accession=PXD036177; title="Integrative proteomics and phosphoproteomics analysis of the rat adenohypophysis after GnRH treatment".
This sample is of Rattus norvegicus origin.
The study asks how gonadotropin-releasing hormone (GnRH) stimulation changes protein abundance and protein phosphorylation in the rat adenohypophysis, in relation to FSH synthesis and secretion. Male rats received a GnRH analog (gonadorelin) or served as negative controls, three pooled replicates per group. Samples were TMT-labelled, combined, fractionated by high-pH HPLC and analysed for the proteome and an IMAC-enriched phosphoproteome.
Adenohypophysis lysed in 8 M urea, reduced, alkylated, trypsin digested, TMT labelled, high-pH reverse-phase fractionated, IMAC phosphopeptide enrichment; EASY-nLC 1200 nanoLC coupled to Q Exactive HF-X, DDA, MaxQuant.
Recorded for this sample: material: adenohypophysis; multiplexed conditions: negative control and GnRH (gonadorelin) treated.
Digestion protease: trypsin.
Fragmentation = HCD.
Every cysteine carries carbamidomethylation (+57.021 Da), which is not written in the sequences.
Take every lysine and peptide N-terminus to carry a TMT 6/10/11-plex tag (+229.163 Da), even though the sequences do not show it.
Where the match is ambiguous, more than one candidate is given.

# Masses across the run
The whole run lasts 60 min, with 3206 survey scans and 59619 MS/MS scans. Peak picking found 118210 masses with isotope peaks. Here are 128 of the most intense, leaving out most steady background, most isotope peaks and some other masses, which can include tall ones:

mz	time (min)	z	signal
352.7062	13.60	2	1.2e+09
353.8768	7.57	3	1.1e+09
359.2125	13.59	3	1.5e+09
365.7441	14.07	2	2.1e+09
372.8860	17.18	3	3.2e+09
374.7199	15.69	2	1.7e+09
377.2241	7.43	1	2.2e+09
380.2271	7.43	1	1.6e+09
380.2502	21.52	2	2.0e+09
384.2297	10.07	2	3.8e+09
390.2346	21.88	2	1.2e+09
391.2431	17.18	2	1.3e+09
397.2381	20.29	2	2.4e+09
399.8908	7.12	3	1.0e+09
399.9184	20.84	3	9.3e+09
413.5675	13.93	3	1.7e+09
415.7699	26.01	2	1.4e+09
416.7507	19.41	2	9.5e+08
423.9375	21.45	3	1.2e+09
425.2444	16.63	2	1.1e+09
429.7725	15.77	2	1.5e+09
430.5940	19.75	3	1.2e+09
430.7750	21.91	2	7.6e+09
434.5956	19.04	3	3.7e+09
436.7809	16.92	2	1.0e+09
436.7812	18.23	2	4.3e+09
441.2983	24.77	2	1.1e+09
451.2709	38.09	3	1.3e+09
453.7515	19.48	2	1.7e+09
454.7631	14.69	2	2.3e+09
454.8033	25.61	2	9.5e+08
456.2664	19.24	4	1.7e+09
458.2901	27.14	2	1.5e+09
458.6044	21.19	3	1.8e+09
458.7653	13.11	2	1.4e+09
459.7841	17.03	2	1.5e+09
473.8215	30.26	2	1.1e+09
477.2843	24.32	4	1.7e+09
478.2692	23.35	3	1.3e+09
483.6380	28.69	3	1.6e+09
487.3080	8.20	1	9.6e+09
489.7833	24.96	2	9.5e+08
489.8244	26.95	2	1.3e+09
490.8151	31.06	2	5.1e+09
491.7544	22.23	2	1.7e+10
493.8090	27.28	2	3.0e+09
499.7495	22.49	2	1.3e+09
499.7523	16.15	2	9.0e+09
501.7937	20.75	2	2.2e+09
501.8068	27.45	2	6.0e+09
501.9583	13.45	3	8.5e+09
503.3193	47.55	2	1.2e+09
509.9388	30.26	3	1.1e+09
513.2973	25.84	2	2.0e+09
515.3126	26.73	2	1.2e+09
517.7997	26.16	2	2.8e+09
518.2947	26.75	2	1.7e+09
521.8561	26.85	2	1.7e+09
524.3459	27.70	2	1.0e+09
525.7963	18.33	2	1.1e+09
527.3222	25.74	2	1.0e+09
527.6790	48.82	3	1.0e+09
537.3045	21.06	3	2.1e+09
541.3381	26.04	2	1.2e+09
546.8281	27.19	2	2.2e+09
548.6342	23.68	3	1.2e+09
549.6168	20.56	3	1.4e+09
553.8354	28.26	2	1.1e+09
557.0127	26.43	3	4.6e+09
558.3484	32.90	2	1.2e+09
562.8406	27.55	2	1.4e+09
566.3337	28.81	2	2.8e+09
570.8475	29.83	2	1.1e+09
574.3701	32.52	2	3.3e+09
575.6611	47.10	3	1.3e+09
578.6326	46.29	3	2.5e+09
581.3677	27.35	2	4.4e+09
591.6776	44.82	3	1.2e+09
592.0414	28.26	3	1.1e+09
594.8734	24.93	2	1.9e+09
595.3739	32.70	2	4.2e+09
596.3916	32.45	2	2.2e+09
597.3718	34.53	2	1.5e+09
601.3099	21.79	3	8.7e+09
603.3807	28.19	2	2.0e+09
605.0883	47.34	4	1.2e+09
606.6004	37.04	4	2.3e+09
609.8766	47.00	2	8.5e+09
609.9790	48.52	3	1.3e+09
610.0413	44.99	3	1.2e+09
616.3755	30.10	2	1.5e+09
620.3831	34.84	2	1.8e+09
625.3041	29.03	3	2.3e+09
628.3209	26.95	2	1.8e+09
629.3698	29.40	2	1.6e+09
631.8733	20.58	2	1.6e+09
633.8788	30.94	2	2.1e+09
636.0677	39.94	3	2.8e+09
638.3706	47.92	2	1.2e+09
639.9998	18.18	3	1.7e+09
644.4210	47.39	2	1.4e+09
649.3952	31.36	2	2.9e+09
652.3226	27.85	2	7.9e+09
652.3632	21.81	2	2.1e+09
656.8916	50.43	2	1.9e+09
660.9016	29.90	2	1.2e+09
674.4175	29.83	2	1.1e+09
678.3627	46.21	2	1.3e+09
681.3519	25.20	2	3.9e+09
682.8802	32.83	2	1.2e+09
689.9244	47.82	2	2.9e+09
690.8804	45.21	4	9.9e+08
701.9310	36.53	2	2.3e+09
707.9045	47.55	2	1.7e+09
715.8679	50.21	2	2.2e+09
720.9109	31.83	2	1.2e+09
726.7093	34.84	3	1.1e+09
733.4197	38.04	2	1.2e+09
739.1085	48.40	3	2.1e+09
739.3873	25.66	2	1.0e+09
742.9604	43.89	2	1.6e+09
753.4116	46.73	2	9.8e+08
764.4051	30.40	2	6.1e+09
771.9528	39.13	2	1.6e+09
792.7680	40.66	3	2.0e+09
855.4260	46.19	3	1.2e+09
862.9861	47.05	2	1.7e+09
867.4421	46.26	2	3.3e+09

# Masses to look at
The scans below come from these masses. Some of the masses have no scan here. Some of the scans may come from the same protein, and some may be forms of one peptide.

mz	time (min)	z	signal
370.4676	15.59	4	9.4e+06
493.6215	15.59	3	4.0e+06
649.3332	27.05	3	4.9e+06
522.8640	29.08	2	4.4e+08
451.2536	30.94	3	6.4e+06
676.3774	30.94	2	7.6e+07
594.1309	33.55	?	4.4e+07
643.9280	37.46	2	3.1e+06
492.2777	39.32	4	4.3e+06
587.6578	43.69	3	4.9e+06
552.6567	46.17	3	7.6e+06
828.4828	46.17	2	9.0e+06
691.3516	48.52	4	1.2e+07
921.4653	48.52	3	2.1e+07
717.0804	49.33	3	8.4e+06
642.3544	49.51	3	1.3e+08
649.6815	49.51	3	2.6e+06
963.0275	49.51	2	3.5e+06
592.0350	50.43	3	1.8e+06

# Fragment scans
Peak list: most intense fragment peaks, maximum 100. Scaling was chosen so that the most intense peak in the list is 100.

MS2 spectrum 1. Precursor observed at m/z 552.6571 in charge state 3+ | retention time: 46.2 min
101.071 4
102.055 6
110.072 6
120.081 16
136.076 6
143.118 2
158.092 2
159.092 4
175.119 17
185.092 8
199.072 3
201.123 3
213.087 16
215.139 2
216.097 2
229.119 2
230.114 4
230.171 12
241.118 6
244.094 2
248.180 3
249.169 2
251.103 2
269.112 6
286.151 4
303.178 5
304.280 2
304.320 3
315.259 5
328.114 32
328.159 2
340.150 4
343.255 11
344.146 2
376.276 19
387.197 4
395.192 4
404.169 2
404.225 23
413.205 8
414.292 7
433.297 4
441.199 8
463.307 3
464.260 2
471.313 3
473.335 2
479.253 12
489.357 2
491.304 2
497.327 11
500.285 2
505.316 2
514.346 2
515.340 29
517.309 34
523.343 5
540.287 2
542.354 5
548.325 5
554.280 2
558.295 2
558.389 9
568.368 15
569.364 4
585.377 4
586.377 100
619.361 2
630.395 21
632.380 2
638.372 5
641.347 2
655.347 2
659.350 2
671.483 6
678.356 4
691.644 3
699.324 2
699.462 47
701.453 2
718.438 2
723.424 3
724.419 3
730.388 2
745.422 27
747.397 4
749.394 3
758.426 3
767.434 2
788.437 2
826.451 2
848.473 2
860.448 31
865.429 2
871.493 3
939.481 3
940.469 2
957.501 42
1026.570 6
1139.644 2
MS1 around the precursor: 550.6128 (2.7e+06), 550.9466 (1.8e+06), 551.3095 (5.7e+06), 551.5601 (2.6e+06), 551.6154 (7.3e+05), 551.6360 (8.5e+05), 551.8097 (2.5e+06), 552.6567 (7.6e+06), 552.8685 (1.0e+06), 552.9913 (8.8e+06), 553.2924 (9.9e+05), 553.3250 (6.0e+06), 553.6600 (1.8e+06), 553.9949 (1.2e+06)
Best candidate: IATALPDDIITQR (0.99)
Marked peaks:
mz,ion
101.071,Imm-Q
158.092,y1-17
175.119,y1
185.092,int. PD-28
201.123,int. DI-28
213.087,int. PD
215.139,int. IT
229.119,int. DI
230.114,int. TQ
230.171,cleaved tag
286.151,y2-17
303.178,y2
315.259,a1
328.114,int. PDD
343.255,b1
344.146,int. DDI
387.197,y3-17
404.225,y3
414.292,b2
441.199,int. LPDD
479.253,y8^2
497.327,b3-18
500.285,y4-17
515.340,b3
517.309,y4
554.280,int. PDDII
568.368,b4-18
586.377,b4
630.395,y5
699.462,b5
745.422,y6
860.448,y7
940.469,y8-17
957.501,y8
1026.570,b8
1139.644,b9

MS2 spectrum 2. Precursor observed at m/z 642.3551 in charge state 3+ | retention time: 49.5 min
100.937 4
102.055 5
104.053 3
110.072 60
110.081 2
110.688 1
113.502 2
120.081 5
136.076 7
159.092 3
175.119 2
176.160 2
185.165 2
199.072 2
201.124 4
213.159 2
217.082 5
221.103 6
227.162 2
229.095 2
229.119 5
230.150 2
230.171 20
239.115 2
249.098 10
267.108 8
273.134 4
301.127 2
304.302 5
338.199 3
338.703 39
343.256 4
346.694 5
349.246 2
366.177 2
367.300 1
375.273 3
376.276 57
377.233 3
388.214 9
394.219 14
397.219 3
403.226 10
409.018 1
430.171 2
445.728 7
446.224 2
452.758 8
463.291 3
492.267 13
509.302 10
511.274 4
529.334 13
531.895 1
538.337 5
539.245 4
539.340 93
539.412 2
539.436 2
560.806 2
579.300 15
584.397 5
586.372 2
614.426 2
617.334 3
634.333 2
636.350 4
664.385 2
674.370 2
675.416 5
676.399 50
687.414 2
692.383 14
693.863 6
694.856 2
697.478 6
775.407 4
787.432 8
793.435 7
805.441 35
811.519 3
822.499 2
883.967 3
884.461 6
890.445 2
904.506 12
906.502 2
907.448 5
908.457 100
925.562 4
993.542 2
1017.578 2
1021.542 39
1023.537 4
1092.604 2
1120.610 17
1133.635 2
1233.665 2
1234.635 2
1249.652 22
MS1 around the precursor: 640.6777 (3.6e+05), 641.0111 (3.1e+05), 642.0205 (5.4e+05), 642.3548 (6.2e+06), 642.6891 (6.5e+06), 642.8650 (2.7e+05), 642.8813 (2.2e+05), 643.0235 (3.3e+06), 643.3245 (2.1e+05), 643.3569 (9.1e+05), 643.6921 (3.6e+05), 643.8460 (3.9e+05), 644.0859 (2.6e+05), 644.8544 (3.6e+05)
Best candidate: FDSLTDLVEHYK (0.99)
Marked peaks:
mz,ion
102.055,Imm-E
110.072,Imm-H
120.081,Imm-F
136.076,Imm-Y
185.165,int. LV-28
199.072,int. TD-18
201.124,int. SL
213.159,int. LV
217.082,int. TD
229.119,int. DL
230.171,cleaved tag
239.115,int. EH-28
249.098,int. EH-18
267.108,int. EH
338.703,y3^2
349.246,a1
366.177,int. VEH
376.276,y1
394.219,y4-18^2
403.226,y4^2
430.171,int. EHY
452.758,y5^2
492.267,b2
509.302,y6^2
539.340,y2
579.300,b3
617.334,y8^2
636.350,precursor-18^3
664.385,a4
674.370,b4-18
676.399,y3
692.383,b4
693.863,b10^2
787.432,y4-18
793.435,b5
805.441,y4
890.445,b6-18
904.506,y5
908.457,b6
993.542,a7
1021.542,b7
1120.610,b8
1233.665,y8
1249.652,b9

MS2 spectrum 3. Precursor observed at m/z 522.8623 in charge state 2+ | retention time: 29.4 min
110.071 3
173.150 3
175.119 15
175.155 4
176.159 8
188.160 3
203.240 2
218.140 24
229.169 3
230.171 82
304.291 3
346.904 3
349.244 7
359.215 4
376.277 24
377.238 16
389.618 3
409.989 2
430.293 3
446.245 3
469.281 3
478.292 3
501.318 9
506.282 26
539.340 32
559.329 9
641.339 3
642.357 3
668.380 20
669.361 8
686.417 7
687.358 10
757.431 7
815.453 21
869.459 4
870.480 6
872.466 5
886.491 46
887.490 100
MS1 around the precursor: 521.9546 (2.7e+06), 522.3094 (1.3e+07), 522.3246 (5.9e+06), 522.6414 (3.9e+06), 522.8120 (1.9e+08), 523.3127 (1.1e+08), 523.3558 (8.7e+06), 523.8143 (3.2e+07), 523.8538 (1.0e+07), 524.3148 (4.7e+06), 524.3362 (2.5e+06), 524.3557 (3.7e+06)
Best candidate: unidentified

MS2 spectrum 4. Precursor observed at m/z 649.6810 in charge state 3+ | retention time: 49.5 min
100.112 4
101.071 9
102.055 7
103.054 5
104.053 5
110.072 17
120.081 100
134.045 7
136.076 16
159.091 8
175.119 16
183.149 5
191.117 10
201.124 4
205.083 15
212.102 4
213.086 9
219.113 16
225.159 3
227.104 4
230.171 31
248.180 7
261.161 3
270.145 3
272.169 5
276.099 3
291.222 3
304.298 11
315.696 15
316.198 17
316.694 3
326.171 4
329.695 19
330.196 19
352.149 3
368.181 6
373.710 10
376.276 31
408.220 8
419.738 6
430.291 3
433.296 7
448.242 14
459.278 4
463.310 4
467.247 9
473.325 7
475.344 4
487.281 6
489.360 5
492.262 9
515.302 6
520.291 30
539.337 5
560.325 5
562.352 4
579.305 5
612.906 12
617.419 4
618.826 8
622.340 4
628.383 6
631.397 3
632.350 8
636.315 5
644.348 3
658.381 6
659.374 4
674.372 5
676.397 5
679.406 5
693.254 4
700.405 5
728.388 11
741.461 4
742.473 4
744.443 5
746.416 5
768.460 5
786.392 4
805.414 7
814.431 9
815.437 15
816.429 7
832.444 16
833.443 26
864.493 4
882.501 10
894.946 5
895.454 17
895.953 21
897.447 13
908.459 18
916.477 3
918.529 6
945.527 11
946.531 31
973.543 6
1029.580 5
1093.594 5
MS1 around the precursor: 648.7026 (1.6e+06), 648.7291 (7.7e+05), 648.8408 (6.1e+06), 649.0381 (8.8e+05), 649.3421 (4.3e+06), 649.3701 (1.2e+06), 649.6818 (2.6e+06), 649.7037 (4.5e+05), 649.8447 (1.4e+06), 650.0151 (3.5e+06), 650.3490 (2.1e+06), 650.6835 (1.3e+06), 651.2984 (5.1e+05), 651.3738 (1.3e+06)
Relative to scan 2, this peptide measures about 21.98 Da heavier. The peaks in common include that scan's b2, b3, b6, y1, y2 and y3. Shifted by that mass, divided by the ion's charge: that scan's y6^2 to 520.291.
Best candidate: FDSLTDLVEHYK with a sodium ion in place of a proton (+21.982 Da); the site is not settled (0.90)
Marked peaks:
mz,ion
110.072,Imm-H
120.081,Imm-F
136.076,Imm-Y
230.171,cleaved tag
376.276,y1
492.262,b2
520.291,y6^2
539.337,y2
579.305,b3
659.374,y3-17
674.372,b4-18
676.397,y3
728.388,y10^2
786.392,b11^2
908.459,b6

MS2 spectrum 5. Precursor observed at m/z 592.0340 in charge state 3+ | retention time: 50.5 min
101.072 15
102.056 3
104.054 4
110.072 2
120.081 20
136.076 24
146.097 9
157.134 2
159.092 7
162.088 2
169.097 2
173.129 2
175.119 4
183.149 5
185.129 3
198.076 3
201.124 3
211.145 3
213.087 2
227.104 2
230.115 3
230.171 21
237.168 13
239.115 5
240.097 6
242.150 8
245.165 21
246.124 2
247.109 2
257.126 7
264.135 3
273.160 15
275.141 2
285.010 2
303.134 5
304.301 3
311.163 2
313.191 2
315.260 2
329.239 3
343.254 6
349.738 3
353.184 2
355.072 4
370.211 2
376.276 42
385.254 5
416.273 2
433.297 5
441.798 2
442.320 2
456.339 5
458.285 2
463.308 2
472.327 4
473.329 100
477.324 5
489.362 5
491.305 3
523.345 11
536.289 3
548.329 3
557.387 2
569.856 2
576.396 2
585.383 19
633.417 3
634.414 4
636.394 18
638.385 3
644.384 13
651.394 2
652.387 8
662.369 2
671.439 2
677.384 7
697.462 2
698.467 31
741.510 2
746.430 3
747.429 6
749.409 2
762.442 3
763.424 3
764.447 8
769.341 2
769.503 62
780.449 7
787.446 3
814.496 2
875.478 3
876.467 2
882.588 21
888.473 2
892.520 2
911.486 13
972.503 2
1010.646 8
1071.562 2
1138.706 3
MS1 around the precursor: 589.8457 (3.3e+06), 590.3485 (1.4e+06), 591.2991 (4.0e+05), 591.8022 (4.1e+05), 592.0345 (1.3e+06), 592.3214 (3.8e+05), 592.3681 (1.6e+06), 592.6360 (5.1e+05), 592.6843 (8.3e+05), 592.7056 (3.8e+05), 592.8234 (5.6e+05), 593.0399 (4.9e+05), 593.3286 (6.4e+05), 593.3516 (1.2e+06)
Best candidate: LLELALQQYPK (0.99)
Marked peaks:
mz,ion
101.072,Imm-Q
102.056,Imm-E
136.076,Imm-Y
157.134,int. LA-28
185.129,int. LA
230.171,cleaved tag
237.168,y2^2
242.150,int. LQ
257.126,int. QQ
315.260,a1
343.254,b1
370.211,int. LQQ
376.276,y1
456.339,b2
473.329,y2
557.387,a3
585.383,b3
636.394,y3
698.467,b4
741.510,a5
747.429,y4-17
764.447,y4
769.503,b5
875.478,y5-17
882.588,b6
1010.646,b7
1138.706,b8

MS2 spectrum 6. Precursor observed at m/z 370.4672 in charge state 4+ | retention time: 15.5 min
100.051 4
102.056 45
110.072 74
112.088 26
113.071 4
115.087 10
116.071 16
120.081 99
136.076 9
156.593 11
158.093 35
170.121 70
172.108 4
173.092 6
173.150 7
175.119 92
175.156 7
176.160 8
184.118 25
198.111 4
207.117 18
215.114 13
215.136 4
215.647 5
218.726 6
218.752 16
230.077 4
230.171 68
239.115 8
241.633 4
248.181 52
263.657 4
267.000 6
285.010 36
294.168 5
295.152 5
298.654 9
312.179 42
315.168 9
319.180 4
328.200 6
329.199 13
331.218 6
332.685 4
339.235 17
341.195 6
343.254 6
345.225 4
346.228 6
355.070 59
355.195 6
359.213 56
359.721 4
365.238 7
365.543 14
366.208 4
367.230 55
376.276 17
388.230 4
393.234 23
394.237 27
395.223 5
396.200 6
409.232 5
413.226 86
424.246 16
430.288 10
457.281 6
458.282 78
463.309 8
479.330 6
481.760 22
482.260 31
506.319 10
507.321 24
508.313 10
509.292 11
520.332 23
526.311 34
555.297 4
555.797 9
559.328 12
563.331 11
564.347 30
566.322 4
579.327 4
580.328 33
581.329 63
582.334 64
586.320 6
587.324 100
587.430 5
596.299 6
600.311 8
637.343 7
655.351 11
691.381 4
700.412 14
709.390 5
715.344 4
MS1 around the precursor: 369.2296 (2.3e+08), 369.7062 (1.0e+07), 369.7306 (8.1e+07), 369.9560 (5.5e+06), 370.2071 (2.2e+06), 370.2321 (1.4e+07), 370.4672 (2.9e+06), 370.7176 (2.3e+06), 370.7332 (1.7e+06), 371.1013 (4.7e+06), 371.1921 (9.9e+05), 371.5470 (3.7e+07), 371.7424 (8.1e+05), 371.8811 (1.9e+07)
Best candidate: HDNLLHGSK (0.90)
Marked peaks:
mz,ion
110.072,Imm-H
184.118,b1^2
230.171,cleaved tag
241.633,b2^2
298.654,b3^2
329.199,y4^2
339.235,a1
355.195,b4^2
366.208,precursor-17^4
367.230,b1
376.276,y1
463.309,y2
482.260,b2
520.332,y3
596.299,b3
691.381,b4-18
709.390,b4

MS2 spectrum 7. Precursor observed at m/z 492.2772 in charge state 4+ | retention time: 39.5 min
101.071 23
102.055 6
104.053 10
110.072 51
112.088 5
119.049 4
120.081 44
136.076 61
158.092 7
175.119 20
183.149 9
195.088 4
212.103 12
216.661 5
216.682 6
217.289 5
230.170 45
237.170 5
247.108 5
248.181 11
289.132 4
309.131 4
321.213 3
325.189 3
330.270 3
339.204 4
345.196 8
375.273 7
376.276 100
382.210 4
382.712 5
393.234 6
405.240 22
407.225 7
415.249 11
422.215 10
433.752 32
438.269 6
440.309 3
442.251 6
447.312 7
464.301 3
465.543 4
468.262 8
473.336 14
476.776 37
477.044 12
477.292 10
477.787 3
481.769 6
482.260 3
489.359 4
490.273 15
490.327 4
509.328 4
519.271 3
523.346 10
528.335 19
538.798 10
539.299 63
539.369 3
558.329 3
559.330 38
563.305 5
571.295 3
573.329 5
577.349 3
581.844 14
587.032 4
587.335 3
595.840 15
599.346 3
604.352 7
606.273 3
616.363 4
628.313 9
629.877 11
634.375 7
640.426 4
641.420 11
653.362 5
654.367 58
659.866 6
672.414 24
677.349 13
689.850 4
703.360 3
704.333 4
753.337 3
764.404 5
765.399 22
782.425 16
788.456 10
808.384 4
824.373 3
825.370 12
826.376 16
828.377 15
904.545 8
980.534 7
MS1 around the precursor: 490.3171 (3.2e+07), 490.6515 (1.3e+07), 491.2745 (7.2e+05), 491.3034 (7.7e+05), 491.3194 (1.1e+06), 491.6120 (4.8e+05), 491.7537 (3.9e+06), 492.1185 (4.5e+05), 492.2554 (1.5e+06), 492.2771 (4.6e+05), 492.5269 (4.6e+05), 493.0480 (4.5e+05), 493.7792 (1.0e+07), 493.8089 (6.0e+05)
Best candidate: GQILM(ox)PNIGYGSNK (0.99)
Marked peaks:
mz,ion
101.071,Imm-Q
104.053,Imm-M
136.076,Imm-Y
230.170,cleaved tag
325.189,int. PNI
376.276,y1
382.210,int. PNIG
415.249,b2
490.327,y2
528.335,b3
577.349,y3
616.363,y4-18
634.375,y4
641.420,b4
788.456,b5

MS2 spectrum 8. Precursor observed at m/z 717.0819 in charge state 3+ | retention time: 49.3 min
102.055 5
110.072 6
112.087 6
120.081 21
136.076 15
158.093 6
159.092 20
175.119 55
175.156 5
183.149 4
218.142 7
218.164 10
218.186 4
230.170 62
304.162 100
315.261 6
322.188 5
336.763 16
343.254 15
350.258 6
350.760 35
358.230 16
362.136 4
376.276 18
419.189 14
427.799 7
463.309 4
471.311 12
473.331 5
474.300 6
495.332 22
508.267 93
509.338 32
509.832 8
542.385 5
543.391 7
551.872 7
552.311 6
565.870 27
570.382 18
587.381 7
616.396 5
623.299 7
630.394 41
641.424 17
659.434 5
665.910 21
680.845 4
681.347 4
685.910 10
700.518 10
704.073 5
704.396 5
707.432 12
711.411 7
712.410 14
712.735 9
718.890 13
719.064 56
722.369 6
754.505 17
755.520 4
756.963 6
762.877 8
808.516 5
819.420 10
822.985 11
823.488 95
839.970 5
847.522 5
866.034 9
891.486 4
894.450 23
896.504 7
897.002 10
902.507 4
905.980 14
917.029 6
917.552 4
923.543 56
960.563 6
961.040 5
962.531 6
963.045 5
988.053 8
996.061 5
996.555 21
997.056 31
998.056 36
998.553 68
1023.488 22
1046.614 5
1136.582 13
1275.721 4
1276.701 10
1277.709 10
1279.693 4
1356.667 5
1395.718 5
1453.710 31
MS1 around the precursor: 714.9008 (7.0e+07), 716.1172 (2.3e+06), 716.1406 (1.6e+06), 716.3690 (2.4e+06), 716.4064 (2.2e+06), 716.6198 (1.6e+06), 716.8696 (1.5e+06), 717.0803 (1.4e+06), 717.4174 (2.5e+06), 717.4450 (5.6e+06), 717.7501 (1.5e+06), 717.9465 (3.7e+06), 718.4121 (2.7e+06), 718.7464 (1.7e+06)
Best candidate: QLVAIYEVLKDDER (0.99)
Marked peaks:
mz,ion
102.055,Imm-E
112.087,Imm-R-17
136.076,Imm-Y
158.093,y1-17
175.119,y1
230.170,cleaved tag
304.162,y2
358.230,b1
419.189,y3
471.311,b2
542.385,a3
552.311,y7^2
570.382,b3
641.424,b4
711.411,precursor-17^3
754.505,b5
808.516,b10^2
839.970,y12^2
866.034,b11^2
891.486,y5
896.504,y13^2
897.002,y13^2 iso1
917.552,b6
923.543,b12^2
988.053,b13^2
1046.614,b7
1395.718,y9

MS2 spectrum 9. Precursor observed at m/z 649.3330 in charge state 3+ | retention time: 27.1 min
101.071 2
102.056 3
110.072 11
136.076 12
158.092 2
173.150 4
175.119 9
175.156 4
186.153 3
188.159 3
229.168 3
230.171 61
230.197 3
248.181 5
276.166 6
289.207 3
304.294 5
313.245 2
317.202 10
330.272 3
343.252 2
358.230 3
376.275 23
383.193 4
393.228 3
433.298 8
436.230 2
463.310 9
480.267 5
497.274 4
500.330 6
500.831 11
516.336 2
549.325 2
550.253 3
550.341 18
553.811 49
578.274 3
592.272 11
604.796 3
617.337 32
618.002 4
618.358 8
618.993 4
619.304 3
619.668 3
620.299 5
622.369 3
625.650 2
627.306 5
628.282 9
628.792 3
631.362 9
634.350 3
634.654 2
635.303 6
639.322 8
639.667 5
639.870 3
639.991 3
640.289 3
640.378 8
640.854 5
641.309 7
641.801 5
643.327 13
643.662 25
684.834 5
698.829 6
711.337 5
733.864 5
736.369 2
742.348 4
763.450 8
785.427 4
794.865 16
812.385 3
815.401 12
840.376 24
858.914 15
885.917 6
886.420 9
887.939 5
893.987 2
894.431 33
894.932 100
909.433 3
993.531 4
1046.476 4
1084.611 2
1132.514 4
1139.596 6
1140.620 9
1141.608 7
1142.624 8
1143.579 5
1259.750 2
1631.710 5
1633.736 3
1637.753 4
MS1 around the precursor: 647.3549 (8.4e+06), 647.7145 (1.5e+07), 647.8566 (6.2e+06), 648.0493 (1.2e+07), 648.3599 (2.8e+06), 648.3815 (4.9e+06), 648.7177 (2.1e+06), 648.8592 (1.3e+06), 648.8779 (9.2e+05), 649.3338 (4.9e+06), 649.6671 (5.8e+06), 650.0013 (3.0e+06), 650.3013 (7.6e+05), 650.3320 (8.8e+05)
Best candidate: not identified

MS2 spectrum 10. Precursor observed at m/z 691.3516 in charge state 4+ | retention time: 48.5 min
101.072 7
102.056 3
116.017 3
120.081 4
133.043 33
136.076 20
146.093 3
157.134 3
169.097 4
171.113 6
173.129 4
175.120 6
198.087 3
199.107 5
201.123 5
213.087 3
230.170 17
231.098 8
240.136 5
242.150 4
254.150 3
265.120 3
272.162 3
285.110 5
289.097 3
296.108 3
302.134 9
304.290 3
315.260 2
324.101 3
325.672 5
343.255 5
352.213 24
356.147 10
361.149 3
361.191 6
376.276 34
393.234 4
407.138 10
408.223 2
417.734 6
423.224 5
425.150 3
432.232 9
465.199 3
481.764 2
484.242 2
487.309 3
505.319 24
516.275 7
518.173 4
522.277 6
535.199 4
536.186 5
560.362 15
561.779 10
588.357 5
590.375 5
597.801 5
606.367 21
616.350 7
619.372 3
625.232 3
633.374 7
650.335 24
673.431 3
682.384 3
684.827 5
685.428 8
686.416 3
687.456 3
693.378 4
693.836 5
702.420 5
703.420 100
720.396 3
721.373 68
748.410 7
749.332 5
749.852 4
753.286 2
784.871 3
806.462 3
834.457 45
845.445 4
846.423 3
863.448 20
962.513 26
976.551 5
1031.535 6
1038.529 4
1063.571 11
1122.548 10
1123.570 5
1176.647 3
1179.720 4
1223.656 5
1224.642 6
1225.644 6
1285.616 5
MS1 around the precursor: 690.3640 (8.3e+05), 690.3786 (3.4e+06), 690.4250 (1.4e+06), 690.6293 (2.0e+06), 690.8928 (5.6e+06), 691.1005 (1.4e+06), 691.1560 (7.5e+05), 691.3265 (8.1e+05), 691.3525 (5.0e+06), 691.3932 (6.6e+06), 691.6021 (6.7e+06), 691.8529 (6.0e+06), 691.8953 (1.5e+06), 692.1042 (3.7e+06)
Best candidate: YEQAIQCYTEAISLCPTEK (0.99)
Marked peaks:
mz,ion
101.072,Imm-Q
102.056,Imm-E
133.043,Imm-C(cam)
136.076,Imm-Y
171.113,int. PT-28
173.129,int. IS-28
199.107,int. PT
201.123,int. IS
213.087,int. TE-18
230.170,cleaved tag
231.098,int. TE
242.150,int. IQ
254.150,int. AIS-18
265.120,int. YT
272.162,int. AIS
289.097,int. QC
296.108,int. CY-28
302.134,int. TEA
324.101,int. CY
352.213,y4^2
376.276,y1
393.234,b1
407.138,int. CYT-18
423.224,y5-18^2
425.150,int. CYT
432.232,y5^2
465.199,int. YTEA
487.309,y2-18
505.319,y2
522.277,b2
588.357,y3-18
606.367,y3
650.335,b3
693.378,a4
703.420,y4
721.373,b4
806.462,a5
834.457,b5
845.445,y5-18
846.423,y5-17
863.448,y5
962.513,b6
1063.571,y7
1122.548,b7
1176.647,y8
1285.616,b8

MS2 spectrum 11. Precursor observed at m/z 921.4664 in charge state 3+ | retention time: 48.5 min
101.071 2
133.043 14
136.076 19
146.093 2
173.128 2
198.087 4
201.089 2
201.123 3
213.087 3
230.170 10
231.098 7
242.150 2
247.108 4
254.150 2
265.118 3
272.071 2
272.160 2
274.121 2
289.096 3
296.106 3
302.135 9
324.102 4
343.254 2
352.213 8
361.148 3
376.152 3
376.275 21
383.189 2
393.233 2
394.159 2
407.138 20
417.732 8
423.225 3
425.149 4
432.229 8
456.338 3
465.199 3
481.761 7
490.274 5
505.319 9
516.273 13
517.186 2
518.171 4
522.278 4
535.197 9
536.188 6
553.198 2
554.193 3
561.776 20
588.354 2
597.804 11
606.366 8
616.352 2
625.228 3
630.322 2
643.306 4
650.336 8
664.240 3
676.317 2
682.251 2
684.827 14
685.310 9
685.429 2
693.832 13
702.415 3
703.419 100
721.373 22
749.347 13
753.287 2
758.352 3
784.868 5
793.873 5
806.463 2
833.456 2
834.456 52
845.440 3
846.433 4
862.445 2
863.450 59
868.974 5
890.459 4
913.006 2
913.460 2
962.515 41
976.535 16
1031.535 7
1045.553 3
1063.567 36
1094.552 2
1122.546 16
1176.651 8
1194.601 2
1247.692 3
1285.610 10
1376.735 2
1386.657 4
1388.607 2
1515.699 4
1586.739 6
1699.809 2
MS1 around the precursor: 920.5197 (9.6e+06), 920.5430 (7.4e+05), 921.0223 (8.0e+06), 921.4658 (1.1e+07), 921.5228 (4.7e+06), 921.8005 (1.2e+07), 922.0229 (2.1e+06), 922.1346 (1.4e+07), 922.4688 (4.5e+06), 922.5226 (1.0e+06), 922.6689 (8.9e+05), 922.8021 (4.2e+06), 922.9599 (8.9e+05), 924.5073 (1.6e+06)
Same neutral mass as scan 10, in a different charge state and at about the same time. The peaks in common include that scan's y2, y3, y4, y4^2, y5, y5^2, y7 and y8.
Best candidate: YEQAIQCYTEAISLCPTEK (0.99)
Marked peaks:
mz,ion
101.071,Imm-Q
133.043,Imm-C(cam)
136.076,Imm-Y
173.128,int. IS-28
201.089,int. EA
201.123,int. IS
213.087,int. TE-18
230.170,cleaved tag
231.098,int. TE
242.150,int. IQ
247.108,int. YT-18
254.150,int. AIS-18
265.118,int. YT
272.160,int. AIS
274.121,int. LC
289.096,int. QC
296.106,int. CY-28
302.135,int. TEA
324.102,int. CY
352.213,y4^2
376.152,int. YTE-18
376.275,y1
393.233,b1
394.159,int. YTE
407.138,int. CYT-18
423.225,y5-18^2
425.149,int. CYT
432.229,y5^2
465.199,int. YTEA
505.319,y2
522.278,b2
554.193,int. CYTE
588.354,y3-18
606.366,y3
650.336,b3
703.419,y4
721.373,b4
806.463,a5
834.456,b5
845.440,y5-18
863.450,y5
962.515,b6
976.535,y6
1045.553,y7-18
1063.567,y7
1094.552,a7
1122.546,b7
1176.651,y8
1247.692,y9
1285.610,b8
1376.735,y10
1386.657,b9
1515.699,b10
1586.739,b11
1699.809,b12

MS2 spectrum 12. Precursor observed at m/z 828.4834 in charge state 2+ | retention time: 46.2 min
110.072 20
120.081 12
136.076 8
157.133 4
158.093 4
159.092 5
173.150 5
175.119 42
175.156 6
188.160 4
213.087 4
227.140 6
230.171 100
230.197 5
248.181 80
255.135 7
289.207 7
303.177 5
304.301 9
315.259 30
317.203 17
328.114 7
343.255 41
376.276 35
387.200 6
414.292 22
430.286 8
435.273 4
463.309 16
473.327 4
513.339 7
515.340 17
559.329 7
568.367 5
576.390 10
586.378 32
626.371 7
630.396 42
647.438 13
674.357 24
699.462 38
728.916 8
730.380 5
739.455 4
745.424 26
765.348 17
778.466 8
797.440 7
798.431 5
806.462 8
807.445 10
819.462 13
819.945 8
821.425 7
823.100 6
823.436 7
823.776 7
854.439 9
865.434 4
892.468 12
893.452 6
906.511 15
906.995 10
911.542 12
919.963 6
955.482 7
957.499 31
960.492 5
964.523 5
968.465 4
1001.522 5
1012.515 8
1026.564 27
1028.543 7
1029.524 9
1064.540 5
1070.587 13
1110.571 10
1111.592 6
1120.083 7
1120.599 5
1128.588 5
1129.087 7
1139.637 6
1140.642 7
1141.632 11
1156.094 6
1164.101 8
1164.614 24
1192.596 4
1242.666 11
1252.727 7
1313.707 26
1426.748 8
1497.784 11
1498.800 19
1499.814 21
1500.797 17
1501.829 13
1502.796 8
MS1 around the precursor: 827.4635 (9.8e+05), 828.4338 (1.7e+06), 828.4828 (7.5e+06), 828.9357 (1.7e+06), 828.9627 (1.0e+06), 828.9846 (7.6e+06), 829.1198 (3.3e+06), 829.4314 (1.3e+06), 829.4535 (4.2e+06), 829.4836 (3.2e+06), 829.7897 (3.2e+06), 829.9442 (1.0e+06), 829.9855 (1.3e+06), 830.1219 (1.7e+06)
Same neutral mass as scan 1, at another charge and at about the same time. The peaks in common include scan 1's b4, b5, b8, y1, y2, y5, y6 and y8.
Best candidate: IATALPDDIITQR (0.99)
Marked peaks:
mz,ion
158.093,y1-17
175.119,y1
230.171,cleaved tag
303.177,y2
315.259,a1
328.114,int. PDD
343.255,b1
387.200,y3-17
414.292,b2
515.340,b3
568.367,b4-18
586.378,b4
630.396,y5
699.462,b5
745.424,y6
911.542,b7
957.499,y8
1026.564,b8
1070.587,y9
1141.632,y10
1242.666,y11
1252.727,b10
1313.707,y12

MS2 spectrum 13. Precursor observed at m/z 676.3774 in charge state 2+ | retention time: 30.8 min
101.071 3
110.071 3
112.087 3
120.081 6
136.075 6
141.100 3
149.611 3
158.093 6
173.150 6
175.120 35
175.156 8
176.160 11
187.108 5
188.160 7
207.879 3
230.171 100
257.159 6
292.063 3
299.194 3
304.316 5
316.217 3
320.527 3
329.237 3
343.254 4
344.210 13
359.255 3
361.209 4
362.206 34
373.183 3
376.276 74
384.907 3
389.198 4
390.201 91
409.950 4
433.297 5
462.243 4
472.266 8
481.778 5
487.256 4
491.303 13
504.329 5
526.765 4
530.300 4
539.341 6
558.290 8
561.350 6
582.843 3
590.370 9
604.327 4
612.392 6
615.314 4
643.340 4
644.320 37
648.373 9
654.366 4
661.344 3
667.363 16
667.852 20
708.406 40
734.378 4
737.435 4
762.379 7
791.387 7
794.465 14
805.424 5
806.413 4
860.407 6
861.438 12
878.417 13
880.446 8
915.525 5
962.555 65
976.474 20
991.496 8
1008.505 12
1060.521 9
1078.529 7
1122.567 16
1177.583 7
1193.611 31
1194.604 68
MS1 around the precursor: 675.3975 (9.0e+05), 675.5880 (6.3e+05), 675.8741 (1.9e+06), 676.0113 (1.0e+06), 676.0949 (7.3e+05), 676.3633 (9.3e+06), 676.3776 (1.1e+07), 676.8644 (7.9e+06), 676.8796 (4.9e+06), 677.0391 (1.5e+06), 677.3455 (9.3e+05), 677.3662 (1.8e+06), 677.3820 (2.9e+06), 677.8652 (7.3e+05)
Best candidate: CPAGFVDK (0.99)
Marked peaks:
mz,ion
120.081,Imm-F
230.171,cleaved tag
362.206,a1
376.276,y1
390.201,b1
481.778,y7^2
487.256,b2
491.303,y2
530.300,a3
558.290,b3
590.370,y3
615.314,b4
667.363,precursor-18^2
737.435,y4
762.379,b5
794.465,y5
861.438,b6
962.555,y7
976.474,b7
Likely interfering peptide: NQGDFSLSVR (2+), giving y1 175.120, b4 644.320, y6 708.406, b5 791.387, b6 878.417, y8 880.446, y9 1008.505, b8 1078.529

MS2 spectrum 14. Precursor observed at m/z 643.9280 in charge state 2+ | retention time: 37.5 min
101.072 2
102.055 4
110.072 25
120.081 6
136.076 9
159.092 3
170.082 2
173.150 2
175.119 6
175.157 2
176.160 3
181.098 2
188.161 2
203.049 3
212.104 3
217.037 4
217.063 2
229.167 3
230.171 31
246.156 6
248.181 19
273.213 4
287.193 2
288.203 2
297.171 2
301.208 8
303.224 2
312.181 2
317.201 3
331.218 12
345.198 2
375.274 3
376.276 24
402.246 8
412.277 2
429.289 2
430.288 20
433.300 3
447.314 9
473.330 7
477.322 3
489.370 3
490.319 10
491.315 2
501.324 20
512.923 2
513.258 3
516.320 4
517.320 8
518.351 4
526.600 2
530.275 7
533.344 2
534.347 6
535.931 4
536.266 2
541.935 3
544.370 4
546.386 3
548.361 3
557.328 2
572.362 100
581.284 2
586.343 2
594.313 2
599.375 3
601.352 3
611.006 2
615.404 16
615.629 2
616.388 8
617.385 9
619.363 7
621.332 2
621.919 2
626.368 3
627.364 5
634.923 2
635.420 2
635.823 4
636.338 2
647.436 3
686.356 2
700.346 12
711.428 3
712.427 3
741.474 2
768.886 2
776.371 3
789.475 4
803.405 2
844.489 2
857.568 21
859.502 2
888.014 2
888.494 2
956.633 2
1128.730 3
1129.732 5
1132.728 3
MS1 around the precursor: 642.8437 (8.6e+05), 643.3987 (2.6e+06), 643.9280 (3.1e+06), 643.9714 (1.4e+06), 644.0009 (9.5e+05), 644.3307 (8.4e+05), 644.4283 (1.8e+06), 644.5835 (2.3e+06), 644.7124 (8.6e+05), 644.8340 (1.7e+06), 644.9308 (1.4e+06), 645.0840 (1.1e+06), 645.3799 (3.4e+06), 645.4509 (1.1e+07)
Best candidate: TVPLTVAK (0.99)
Marked peaks:
mz,ion
230.171,cleaved tag
303.224,a1
331.218,b1
376.276,y1
412.277,b2-18
429.289,y6^2
430.288,b2
447.314,y2
546.386,y3
634.923,precursor-18^2
635.420,precursor-17^2
647.436,y4
741.474,b5
857.568,y6
956.633,y7

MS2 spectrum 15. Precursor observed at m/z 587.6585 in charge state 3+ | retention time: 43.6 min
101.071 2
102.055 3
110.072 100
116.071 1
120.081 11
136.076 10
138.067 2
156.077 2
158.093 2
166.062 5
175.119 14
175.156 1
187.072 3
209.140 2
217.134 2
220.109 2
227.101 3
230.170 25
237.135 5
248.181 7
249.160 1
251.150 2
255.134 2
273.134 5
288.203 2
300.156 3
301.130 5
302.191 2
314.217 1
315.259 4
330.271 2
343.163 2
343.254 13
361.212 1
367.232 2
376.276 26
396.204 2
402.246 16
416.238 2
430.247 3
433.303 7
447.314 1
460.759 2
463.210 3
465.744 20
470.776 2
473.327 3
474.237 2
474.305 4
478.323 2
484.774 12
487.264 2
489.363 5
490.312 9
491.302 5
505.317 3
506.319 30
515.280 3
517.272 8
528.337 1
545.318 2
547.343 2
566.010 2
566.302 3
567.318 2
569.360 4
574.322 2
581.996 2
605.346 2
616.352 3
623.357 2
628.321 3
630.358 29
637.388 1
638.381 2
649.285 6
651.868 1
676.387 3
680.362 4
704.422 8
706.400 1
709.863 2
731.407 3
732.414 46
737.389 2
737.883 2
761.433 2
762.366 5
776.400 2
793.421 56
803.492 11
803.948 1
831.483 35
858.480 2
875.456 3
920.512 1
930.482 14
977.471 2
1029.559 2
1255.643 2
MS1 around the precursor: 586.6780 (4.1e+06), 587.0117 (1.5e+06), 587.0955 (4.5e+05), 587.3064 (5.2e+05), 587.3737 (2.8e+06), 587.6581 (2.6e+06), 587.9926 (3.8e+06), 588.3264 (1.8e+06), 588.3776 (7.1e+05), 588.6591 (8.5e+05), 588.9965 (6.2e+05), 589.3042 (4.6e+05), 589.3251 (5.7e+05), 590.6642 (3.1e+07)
Best candidate: LYPEVHYLDNIR (0.99)
Marked peaks:
mz,ion
102.055,Imm-E
110.072,Imm-H
136.076,Imm-Y
158.093,y1-17
175.119,y1
209.140,int. VH-28
227.101,int. PE
230.170,cleaved tag
237.135,int. VH
273.134,int. HY-28
288.203,y2
301.130,int. HY
315.259,a1
343.163,int. LDN
343.254,b1
402.246,y3
465.744,y7^2
478.323,a2
484.774,b6^2
506.319,b2
515.280,y8^2
517.272,y4
566.302,b7^2
628.321,y10^2
630.358,y5
680.362,b9^2
704.422,a4
709.863,y11^2
732.414,b4
737.389,b10^2
776.400,y6-17
793.421,y6
803.492,a5
831.483,b5
930.482,y7
1255.643,y10

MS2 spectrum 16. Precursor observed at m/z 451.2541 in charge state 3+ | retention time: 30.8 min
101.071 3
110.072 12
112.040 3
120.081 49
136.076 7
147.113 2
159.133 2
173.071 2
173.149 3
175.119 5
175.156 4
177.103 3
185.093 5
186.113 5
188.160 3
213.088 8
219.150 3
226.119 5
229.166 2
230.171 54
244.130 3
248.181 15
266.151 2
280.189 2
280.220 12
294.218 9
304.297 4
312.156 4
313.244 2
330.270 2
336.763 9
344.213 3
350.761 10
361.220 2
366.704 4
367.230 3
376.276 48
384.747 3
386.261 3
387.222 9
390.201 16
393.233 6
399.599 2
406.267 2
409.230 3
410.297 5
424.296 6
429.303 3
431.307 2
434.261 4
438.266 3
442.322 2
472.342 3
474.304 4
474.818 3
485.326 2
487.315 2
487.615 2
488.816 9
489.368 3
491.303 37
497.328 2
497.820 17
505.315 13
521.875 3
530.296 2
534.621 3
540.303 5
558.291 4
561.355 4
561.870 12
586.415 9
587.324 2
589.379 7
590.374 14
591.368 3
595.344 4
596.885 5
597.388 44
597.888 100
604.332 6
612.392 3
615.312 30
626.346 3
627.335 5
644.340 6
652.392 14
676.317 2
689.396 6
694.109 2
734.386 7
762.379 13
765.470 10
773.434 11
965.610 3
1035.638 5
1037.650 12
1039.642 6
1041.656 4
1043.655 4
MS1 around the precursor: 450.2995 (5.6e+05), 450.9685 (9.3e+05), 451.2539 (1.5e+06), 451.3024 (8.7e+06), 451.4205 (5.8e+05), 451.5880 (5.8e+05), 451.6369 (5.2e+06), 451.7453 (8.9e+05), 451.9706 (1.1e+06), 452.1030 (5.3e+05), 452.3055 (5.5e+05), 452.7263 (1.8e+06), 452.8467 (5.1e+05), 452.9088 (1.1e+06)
Same neutral mass as scan 13, in a different charge state and at about the same time. Recurring here: that scan's b1, b3, b4, b5, y1, y2 and y3.
Best candidate: CPAGFVDK (0.99)
Marked peaks:
mz,ion
120.081,Imm-F
226.119,int. PAG
230.171,cleaved tag
376.276,y1
390.201,b1
491.303,y2
530.296,a3
558.291,b3
590.374,y3
615.312,b4
734.386,a5
762.379,b5

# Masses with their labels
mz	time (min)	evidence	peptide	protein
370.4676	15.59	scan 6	HDNLLHGSK	Mcm3
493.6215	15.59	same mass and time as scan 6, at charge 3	HDNLLHGSK	Mcm3
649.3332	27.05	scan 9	unknown	-
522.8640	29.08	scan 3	unknown	-
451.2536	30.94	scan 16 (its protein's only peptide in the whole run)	CPAGFVDK	Dlk1 (rests on one peptide)
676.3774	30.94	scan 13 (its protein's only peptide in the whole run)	CPAGFVDK	Dlk1 (rests on one peptide)
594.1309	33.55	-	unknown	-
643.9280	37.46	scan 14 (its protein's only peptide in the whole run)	TVPLTVAK	Toe1 (rests on one peptide)
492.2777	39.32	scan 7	GQILM(ox)PNIGYGSNK	Rpl32
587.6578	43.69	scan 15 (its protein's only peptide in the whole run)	LYPEVHYLDNIR	Epg5 (rests on one peptide)
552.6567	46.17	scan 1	IATALPDDIITQR	Dnajc1
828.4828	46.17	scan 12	IATALPDDIITQR	Dnajc1
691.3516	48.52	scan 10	YEQAIQCYTEAISLCPTEK	Tomm70
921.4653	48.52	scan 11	YEQAIQCYTEAISLCPTEK	Tomm70
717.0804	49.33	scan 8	QLVAIYEVLKDDER	Dnajc1
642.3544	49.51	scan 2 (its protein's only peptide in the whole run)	FDSLTDLVEHYK	Ptpn11 (rests on one peptide)
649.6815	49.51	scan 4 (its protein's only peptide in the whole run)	FDSLTDLVEHYK + a sodium ion in place of a proton (+21.982 Da) (site open)	Ptpn11 (rests on one peptide)
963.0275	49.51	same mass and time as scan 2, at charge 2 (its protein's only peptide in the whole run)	FDSLTDLVEHYK	Ptpn11 (rests on one peptide)
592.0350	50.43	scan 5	LLELALQQYPK	Dnajc1

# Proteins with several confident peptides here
- Scans 1, 5, 8 and 12: 3 peptides of DnaJ homolog subfamily C member 1 (Dnajc1, F1LVX1). These scans cover residues 115-128, 411-423 and 515-525 of its 565 residues.